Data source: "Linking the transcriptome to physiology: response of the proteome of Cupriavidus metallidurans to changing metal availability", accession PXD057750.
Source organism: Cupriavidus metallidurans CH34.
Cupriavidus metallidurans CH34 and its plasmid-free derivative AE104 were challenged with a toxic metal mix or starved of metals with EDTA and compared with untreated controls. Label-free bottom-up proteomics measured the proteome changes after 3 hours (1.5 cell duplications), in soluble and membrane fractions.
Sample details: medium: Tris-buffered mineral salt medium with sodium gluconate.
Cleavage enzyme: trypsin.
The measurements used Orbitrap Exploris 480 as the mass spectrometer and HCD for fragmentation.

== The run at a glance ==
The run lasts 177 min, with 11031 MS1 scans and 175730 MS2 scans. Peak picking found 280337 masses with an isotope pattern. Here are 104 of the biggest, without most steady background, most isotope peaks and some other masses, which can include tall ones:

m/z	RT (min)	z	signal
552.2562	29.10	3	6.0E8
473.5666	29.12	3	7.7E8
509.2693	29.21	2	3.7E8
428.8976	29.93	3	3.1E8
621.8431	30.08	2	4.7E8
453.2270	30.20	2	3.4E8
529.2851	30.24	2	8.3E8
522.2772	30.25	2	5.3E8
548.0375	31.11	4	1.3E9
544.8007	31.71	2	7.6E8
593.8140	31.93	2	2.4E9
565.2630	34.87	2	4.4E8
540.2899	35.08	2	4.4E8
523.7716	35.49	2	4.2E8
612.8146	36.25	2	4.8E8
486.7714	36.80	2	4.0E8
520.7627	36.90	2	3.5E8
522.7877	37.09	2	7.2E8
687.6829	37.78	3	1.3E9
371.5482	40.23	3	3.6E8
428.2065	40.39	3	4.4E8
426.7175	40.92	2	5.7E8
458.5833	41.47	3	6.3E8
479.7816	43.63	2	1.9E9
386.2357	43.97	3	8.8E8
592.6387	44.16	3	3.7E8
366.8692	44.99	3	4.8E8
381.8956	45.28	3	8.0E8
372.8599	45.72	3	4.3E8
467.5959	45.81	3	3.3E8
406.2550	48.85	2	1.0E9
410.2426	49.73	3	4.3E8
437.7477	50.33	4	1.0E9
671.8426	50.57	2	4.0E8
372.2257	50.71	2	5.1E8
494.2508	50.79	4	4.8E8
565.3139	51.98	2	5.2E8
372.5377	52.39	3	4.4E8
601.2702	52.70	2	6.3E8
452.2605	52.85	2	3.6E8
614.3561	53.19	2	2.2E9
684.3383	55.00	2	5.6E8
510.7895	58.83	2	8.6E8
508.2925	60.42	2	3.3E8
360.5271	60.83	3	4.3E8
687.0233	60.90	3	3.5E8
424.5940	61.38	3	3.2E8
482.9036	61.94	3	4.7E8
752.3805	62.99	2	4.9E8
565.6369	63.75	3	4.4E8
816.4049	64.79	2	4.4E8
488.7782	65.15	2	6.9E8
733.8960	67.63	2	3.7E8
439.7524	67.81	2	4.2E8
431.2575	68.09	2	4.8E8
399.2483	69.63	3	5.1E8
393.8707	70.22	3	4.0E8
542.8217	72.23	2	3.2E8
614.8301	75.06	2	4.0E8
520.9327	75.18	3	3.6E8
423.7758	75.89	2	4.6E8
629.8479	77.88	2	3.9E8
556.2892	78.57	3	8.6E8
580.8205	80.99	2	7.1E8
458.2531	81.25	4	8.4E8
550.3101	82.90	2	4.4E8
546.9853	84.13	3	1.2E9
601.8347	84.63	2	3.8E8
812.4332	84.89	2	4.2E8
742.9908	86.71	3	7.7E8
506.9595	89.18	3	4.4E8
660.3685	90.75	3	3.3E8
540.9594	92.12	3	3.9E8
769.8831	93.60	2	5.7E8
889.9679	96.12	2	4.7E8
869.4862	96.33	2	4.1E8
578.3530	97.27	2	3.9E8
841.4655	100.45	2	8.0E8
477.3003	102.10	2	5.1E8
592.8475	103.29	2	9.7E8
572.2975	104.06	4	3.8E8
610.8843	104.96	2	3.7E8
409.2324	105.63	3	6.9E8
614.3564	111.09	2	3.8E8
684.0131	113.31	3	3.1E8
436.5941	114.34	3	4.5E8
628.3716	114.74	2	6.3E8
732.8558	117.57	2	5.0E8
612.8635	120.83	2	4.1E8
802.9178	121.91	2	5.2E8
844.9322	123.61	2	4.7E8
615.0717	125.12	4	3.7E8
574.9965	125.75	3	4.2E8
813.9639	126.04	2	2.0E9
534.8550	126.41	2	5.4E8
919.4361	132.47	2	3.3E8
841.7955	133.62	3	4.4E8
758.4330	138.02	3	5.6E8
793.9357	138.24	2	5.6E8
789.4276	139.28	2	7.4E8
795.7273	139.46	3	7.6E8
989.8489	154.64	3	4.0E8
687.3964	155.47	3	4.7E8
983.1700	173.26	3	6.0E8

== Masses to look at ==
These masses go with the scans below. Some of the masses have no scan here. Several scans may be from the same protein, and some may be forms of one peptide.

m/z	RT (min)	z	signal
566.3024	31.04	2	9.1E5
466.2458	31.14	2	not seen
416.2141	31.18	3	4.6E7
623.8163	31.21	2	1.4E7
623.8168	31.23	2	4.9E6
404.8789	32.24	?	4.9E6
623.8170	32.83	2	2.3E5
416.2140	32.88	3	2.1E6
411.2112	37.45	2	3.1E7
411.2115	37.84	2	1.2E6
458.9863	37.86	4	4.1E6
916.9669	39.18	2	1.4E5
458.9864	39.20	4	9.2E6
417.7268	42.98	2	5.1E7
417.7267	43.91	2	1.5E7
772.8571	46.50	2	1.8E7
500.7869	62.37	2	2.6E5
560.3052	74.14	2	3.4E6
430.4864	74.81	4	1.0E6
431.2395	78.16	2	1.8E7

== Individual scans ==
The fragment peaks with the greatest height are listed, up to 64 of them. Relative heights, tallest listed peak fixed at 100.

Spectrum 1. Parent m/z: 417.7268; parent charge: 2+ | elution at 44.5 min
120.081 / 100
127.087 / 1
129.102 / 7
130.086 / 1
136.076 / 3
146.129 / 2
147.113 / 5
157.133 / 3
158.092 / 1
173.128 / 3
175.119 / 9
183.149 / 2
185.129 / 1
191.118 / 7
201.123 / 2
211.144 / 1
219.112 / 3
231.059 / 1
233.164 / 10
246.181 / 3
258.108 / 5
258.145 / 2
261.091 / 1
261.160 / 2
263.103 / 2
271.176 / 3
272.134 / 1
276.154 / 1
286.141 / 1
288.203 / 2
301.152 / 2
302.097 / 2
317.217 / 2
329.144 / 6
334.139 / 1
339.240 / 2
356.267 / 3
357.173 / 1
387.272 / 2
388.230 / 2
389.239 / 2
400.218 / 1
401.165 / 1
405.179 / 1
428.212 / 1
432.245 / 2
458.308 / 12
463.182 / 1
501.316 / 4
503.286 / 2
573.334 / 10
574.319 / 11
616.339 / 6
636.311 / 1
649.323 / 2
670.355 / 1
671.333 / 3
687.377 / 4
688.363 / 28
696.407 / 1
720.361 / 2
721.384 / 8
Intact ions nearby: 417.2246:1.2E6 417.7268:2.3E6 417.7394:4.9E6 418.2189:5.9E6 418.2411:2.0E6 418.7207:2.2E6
Ions assigned:
- imm(F), 120.081
- y1-17, 158.092
- y1, 175.119
- a2, 191.118
- b2, 219.112
- y2-17, 272.134
- b3, 334.139
- y3, 388.230
- y4, 501.316
- y5, 616.339
- y6-17, 670.355
- y6, 687.377
Rank 1: FADLVNR (80%); alternatively FNDAVLR (10%)
Looks chimeric with: FDDALVR [z=2] - b2 263.103, y3 387.272, y4 458.308, y5 573.334, y6 688.363

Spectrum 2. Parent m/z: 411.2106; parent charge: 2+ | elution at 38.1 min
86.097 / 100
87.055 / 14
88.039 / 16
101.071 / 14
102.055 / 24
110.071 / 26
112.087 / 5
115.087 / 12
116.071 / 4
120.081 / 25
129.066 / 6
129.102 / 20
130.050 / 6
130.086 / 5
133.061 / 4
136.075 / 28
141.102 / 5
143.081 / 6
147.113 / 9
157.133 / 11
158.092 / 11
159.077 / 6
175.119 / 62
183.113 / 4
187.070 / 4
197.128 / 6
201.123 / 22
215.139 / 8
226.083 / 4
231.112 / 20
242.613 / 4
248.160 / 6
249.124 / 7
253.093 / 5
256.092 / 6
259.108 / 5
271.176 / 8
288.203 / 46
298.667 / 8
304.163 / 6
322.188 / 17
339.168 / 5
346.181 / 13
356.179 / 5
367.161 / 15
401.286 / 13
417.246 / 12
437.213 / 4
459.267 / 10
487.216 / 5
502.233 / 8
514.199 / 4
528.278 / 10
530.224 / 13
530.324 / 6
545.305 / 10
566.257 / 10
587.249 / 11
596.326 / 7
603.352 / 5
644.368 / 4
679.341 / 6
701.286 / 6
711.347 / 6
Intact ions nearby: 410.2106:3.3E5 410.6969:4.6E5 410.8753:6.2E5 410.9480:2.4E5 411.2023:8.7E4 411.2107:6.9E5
Ions assigned:
- imm(L/I), 86.097
- imm(D), 88.039
- imm(E), 102.055
- imm(R-17), 112.087
- a2, 115.087
- imm(F), 120.081
- b2, 143.081
- y1-17, 158.092
- y1, 175.119
- y2, 322.188
- y3, 437.213
- y4, 566.257
- y5, 679.341
Rank 1: AAIEDFR (95%)

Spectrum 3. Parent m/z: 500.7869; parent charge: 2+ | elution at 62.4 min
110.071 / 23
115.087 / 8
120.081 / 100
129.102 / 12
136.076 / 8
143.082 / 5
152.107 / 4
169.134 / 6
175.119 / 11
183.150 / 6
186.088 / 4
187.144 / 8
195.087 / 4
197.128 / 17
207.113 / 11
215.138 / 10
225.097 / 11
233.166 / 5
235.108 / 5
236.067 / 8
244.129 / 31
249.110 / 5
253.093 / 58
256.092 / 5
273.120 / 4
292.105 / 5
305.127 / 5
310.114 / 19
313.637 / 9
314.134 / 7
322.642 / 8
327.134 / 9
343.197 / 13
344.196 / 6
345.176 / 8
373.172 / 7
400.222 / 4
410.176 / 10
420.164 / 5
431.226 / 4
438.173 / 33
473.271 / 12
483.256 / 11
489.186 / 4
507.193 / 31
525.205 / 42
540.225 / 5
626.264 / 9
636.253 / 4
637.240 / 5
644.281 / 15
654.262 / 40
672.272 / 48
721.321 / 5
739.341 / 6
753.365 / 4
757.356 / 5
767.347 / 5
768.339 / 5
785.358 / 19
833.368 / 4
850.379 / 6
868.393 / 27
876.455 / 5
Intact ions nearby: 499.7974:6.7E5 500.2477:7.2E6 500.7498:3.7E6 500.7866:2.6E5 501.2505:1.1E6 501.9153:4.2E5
Ions assigned: none made
Rank 1: no confident match

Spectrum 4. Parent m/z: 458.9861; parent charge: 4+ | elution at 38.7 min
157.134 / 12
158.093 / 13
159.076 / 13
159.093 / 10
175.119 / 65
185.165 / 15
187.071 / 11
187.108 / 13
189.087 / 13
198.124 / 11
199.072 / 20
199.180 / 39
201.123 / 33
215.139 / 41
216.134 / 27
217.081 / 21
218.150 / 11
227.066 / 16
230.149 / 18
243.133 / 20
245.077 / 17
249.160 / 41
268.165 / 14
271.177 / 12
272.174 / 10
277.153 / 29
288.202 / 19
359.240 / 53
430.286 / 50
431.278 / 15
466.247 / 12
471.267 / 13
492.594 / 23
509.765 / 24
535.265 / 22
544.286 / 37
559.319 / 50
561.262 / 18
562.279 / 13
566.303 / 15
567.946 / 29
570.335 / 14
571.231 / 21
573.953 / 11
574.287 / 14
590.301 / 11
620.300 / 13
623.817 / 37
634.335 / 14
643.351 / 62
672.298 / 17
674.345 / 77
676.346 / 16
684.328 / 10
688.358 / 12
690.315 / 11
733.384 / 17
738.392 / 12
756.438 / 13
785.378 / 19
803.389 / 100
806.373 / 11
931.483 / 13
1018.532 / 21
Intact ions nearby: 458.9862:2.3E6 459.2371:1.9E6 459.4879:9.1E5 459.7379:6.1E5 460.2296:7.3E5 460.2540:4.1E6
Ions assigned:
- y1-17, 158.093
- y1, 175.119
- internal-DT-28, 189.087
- internal-SK-18, 198.124
- internal-DT-18, 199.072
- internal-LS, 201.123
- a2, 215.139
- internal-SK, 216.134
- internal-DT, 217.081
- internal-ED-18, 227.066
- internal-TK, 230.149
- b2, 243.133
- internal-ED, 245.077
- y2-17, 271.177
- y2, 288.202
- y3, 359.240
- y8^2, 466.247
- y13^3, 492.594
- y9^2, 509.765
- y5, 559.319
- y10^2, 566.303
- y15^3, 573.953
- y15^3 iso1, 574.287
- y11^2, 623.817
- y6, 674.345
- b6-18, 684.328
- y13^2, 738.392
- y7-18, 785.378
- y7, 803.389
- y8, 931.483
Rank 1: IEDTKDLSKEDEAALR (99%)

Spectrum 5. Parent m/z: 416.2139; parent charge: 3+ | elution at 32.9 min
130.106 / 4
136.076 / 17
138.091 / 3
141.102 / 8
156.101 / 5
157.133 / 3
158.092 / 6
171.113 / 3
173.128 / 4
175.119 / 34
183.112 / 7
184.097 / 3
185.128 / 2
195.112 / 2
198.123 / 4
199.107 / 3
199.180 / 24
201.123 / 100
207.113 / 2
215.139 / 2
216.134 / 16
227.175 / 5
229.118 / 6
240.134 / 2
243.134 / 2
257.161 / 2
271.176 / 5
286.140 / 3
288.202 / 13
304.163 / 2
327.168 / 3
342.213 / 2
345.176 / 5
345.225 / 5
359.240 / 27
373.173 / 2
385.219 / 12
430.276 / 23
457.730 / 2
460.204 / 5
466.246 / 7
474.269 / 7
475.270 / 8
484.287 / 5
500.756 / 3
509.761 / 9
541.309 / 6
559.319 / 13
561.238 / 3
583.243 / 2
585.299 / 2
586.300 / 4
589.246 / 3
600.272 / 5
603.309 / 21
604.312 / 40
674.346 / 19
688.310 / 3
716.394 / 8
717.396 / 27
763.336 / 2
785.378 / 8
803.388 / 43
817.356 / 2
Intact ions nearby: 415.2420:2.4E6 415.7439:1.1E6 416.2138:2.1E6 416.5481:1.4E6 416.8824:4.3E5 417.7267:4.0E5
Compared with scan 4, the neutral mass is about 586.30 Da lighter. Shared peaks include scan 4's y1, y2, y3, y5, y6, y7, y8^2 and y9^2.
Ions assigned:
- internal-AL-28, 157.133
- y1-17, 158.092
- y1, 175.119
- internal-AL, 185.128
- internal-SK-18, 198.123
- a2, 201.123
- internal-SK, 216.134
- b2, 229.118
- y2-17, 271.176
- y2, 288.202
- internal-SKE-18, 327.168
- y3-17, 342.213
- internal-SKE, 345.176
- y3, 359.240
- internal-KED, 373.173
- y4, 430.276
- y8-17^2, 457.730
- internal-SKED, 460.204
- y8^2, 466.246
- y9-18^2, 500.756
- y9^2, 509.761
- y5-18, 541.309
- y5, 559.319
- y6, 674.346
- b6, 688.310
- y7-18, 785.378
- y7, 803.388
- b7, 817.356
Rank 1: DLSKEDEAALR (99%)

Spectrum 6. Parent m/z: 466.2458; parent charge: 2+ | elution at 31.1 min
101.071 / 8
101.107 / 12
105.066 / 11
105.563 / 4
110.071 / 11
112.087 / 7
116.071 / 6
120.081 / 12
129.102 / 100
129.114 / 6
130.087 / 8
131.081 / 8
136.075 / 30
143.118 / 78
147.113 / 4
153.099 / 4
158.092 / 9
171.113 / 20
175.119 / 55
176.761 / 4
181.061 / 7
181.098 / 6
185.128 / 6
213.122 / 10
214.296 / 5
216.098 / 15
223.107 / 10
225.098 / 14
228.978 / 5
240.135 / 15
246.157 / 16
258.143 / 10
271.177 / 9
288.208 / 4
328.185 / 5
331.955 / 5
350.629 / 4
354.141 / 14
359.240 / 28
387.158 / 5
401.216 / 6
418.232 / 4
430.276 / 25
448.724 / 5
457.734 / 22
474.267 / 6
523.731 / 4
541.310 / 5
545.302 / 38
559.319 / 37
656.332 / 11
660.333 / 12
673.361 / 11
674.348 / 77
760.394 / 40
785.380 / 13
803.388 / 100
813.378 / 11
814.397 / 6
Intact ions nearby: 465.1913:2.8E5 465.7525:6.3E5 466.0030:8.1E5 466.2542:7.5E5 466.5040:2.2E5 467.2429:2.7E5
Compared with scan 5, this peptide measures about 315.14 Da lighter. Recurring here: scan 5's y1, y3, y4, y5, y6 and y7.
Ions assigned:
- a1, 101.107
- imm(R-17), 112.087
- imm(R), 129.114
- y1-17, 158.092
- y1, 175.119
- internal-AL, 185.128
- b2-18, 240.135
- b2, 258.143
- y2-17, 271.177
- y3, 359.240
- y4, 430.276
- precursor-17^2, 457.734
- y5-18, 541.310
- y5, 559.319
- y6-18, 656.332
- y6, 674.348
- y7-18, 785.380
- y7, 803.388
Rank 1: KEDEAALR (99%)

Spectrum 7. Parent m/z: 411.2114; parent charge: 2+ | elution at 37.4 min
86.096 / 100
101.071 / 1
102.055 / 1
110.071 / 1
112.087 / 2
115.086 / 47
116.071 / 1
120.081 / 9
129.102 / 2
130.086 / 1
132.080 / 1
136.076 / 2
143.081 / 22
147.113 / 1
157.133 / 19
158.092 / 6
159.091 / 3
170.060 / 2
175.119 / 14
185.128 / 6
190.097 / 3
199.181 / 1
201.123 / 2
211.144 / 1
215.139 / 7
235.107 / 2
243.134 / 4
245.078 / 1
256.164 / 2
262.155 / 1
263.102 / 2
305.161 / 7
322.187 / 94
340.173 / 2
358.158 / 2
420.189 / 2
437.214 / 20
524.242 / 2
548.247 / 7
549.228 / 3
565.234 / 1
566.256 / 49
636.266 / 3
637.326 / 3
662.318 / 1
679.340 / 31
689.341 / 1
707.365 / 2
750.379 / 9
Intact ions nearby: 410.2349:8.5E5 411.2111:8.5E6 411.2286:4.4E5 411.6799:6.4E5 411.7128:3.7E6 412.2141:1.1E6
The same precursor as scan 2. The peaks in common include that scan's b2, y1, y2, y3, y4 and y5.
Ions assigned:
- imm(L/I), 86.096
- imm(E), 102.055
- imm(R-17), 112.087
- a2, 115.086
- imm(F), 120.081
- b2, 143.081
- internal-AI-28, 157.133
- y1-17, 158.092
- y1, 175.119
- internal-AI, 185.128
- internal-IE-28, 215.139
- internal-DF-28, 235.107
- internal-IE, 243.134
- internal-ED, 245.078
- b3, 256.164
- internal-DF, 263.102
- y2-17, 305.161
- y2, 322.187
- y5^2, 340.173
- internal-IED, 358.158
- y3-17, 420.189
- y3, 437.214
- y4-18, 548.247
- y4-17, 549.228
- y4, 566.256
- y5-17, 662.318
- y5, 679.340
- y6, 750.379
Rank 1: AAIEDFR (99%)

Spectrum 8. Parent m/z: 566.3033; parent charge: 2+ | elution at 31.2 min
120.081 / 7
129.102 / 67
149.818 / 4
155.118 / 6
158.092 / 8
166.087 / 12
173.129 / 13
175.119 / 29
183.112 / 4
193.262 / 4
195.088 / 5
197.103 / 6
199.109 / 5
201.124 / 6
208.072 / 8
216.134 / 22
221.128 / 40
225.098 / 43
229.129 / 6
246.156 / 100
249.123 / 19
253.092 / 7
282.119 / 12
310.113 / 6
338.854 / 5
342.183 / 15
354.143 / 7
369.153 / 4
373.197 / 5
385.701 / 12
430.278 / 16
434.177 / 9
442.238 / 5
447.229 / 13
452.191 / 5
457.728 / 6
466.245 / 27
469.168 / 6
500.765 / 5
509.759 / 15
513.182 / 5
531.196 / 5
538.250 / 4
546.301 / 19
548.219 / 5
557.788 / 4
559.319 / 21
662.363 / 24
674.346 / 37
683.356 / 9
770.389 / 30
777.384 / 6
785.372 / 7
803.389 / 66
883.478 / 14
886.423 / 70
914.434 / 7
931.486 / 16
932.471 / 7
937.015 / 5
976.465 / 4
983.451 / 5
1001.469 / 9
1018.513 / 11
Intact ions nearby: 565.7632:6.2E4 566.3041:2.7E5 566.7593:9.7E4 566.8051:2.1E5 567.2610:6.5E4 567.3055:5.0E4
Compared with scan 5, the neutral mass is about 115.03 Da lighter. The peaks in common include that scan's y1, y4, y5, y6, y7, y8^2 and y9^2.
Ions assigned:
- y1-17, 158.092
- a2, 173.129
- y1, 175.119
- b2-18, 183.112
- b2, 201.124
- y4, 430.278
- y8-17^2, 457.728
- y8^2, 466.245
- y9^2, 509.759
- precursor-17^2, 557.788
- y5, 559.319
- y6, 674.346
- y7-18, 785.372
- y7, 803.389
- y8, 931.486
- y9, 1018.513
Rank 1: LSKEDEAALR (98%)

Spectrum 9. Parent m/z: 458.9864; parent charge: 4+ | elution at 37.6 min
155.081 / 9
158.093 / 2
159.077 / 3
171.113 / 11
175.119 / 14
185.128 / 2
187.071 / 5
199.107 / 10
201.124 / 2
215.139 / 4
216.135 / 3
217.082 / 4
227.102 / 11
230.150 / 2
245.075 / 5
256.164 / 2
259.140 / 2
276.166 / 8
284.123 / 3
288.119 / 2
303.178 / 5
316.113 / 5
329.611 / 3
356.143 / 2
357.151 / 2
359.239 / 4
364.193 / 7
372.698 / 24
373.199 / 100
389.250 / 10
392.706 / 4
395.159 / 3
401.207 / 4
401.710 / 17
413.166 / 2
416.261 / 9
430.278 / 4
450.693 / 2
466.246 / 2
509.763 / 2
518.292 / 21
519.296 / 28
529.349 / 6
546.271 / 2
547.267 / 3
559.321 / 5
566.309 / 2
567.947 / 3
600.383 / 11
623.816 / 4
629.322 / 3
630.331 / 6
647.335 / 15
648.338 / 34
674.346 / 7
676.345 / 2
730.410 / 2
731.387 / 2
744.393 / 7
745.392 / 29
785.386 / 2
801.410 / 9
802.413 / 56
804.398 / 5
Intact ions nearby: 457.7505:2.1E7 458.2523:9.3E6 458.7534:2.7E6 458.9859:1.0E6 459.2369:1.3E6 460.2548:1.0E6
The same precursor as scan 4. The peaks in common include that scan's y1, y3, y5, y6, y8^2, y9^2, y10^2 and y11^2.
Ions assigned:
- y1-17, 158.093
- y1, 175.119
- a2, 215.139
- y3, 359.239
- y4, 430.278
- y8^2, 466.246
- y9^2, 509.763
- y5, 559.321
- y10^2, 566.309
- y11^2, 623.816
- y6, 674.346
- y7-18, 785.386
Rank 1: IEDTKDLSKEDEAALR (90%)
Looks chimeric with: LGPEEITR [z=2] - b2 171.113, y2 276.166, y3 389.250, y4 518.292, y5 647.335, y6 744.393, y7 801.410

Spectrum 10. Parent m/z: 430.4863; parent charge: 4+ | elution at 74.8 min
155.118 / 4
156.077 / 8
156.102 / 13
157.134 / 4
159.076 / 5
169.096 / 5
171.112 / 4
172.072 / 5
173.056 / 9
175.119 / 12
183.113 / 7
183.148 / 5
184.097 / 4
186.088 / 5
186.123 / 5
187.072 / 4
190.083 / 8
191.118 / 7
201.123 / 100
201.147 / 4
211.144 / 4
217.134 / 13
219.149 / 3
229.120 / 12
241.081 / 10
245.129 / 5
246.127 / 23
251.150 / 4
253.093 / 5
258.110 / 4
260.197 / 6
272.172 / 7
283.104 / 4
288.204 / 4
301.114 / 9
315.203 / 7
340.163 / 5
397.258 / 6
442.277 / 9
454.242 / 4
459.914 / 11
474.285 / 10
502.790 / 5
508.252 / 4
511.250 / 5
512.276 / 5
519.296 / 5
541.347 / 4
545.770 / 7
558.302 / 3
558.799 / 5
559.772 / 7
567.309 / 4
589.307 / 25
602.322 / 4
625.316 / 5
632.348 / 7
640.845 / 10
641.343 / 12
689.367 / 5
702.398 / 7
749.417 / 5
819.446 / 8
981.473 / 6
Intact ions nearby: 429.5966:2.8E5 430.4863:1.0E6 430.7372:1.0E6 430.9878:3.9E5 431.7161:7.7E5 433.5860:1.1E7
Ions assigned:
- a2, 201.123
- b2, 229.120
- y2, 260.197
- y3, 397.258
- y11^3, 459.914
- y8^2, 502.790
- y4, 512.276
- y9-18^2, 558.302
- y9-17^2, 558.799
- y9^2, 567.309
- y10^2, 640.845
- y10^2 iso1, 641.343
- y11^2, 689.367
- y7, 819.446
Rank 1: DILPFEK[Carbamidomethyl]GLHDHLK (65%); alternatively DILPFEKGLH[Carbamidomethyl]DHLK (5%)

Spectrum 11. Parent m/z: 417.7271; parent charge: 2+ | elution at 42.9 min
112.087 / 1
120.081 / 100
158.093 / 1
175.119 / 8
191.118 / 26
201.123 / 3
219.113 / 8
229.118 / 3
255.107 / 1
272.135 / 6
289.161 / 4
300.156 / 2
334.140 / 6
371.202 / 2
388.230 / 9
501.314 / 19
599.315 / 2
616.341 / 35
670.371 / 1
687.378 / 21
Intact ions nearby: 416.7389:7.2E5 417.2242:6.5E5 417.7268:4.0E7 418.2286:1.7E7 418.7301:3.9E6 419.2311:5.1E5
Ions assigned:
- imm(R-17), 112.087
- imm(F), 120.081
- y1-17, 158.093
- y1, 175.119
- a2, 191.118
- internal-DL-28, 201.123
- b2, 219.113
- internal-DL, 229.118
- y2-17, 272.135
- y2, 289.161
- internal-ADL, 300.156
- b3, 334.140
- y3-17, 371.202
- y3, 388.230
- y4, 501.314
- y5-17, 599.315
- y5, 616.341
- y6, 687.378
Rank 1: FADLVNR (99%)

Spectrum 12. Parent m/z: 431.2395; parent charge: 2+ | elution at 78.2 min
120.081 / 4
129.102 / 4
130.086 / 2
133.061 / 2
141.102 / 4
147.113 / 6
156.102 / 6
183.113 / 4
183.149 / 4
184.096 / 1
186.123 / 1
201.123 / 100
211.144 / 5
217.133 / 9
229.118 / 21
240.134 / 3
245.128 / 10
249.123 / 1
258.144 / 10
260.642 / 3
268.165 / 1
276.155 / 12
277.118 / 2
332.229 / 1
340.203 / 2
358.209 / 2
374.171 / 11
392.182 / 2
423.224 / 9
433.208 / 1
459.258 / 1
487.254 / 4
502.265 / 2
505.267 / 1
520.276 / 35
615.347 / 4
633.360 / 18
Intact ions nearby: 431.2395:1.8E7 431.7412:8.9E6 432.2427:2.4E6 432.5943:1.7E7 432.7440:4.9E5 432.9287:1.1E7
Ions assigned:
- imm(F), 120.081
- y1-18, 129.102
- y1-17, 130.086
- y1, 147.113
- internal-LP-28, 183.149
- a2, 201.123
- internal-LP, 211.144
- internal-PF-28, 217.133
- b2, 229.118
- internal-PF, 245.128
- internal-FE-28, 249.123
- y2-18, 258.144
- y4^2, 260.642
- y2, 276.155
- internal-FE, 277.118
- internal-LPF, 358.209
- internal-PFE, 374.171
- y3, 423.224
- internal-LPFE, 487.254
- y4-18, 502.265
- y4, 520.276
- y5-18, 615.347
- y5, 633.360
Rank 1: DILPFEK (99%)

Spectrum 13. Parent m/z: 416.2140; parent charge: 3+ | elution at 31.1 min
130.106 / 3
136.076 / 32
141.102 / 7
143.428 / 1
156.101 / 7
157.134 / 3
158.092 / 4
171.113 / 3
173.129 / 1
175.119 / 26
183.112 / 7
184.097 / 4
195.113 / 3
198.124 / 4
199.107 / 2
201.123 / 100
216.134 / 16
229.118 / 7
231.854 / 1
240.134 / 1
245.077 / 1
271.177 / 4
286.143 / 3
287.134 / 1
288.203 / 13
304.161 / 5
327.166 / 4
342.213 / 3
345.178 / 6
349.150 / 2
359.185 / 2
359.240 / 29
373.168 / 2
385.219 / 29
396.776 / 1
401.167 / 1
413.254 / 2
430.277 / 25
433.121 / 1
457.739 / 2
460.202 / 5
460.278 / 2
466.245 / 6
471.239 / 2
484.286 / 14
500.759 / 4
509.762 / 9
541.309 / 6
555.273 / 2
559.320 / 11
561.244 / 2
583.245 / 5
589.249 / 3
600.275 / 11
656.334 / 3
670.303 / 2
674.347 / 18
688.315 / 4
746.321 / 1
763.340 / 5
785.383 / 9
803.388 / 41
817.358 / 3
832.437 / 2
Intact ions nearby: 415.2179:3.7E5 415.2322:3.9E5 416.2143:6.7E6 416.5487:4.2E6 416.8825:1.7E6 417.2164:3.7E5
Same precursor as scan 5, but 2 min earlier. The peaks in common include that scan's y2, y3, y4, y5, y6, y7, y8^2 and y9^2.
Ions assigned:
- y1-17, 158.092
- y1, 175.119
- internal-SK-18, 198.124
- a2, 201.123
- internal-SK, 216.134
- b2, 229.118
- internal-ED, 245.077
- y2-17, 271.177
- y2, 288.203
- internal-SKE-18, 327.166
- y3-17, 342.213
- internal-SKE, 345.178
- y3, 359.240
- y4-17, 413.254
- y4, 430.277
- internal-SKED, 460.202
- y8^2, 466.245
- y9-18^2, 500.759
- y9^2, 509.762
- y5-18, 541.309
- b5-18, 555.273
- y5, 559.320
- y6-18, 656.334
- b6-18, 670.303
- y6, 674.347
- b6, 688.315
- y7-18, 785.383
- y7, 803.388
- b7, 817.358
Rank 1: DLSKEDEAALR (99%)

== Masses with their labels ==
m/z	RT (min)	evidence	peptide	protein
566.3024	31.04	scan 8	LSKEDEAALR	atpA
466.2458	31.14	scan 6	KEDEAALR	atpA
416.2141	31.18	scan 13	DLSKEDEAALR	atpA
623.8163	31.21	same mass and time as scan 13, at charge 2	DLSKEDEAALR	atpA
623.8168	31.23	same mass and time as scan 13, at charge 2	DLSKEDEAALR	atpA
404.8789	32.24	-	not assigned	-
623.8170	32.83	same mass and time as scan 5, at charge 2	DLSKEDEAALR	atpA
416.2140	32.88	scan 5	DLSKEDEAALR	atpA
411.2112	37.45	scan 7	AAIEDFR	atpA
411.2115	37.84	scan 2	AAIEDFR	atpA
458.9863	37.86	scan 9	IEDTKDLSKEDEAALR	atpA
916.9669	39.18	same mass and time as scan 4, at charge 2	IEDTKDLSKEDEAALR	atpA
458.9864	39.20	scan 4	IEDTKDLSKEDEAALR	atpA
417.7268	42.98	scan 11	FADLVNR	atpA
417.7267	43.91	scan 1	FADLVNR (uncertain)	atpA, if the peptide is right
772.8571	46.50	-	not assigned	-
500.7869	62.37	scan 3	not assigned	-
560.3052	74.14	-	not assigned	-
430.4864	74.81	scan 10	DILPFEK[Carbamidomethyl]GLHDHLK (uncertain)	atpA, if the peptide is right
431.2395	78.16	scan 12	DILPFEK	atpA

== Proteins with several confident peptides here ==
- Scans 2, 4, 5, 6, 7, 8, 9, 11, 12 and 13: 7 peptides of ATP synthase subunit alpha (atpA, Q1LHK8). These scans cover residues 463-469 and 479-508 of its 513 residues. Scans 1 and 10 may belong here too.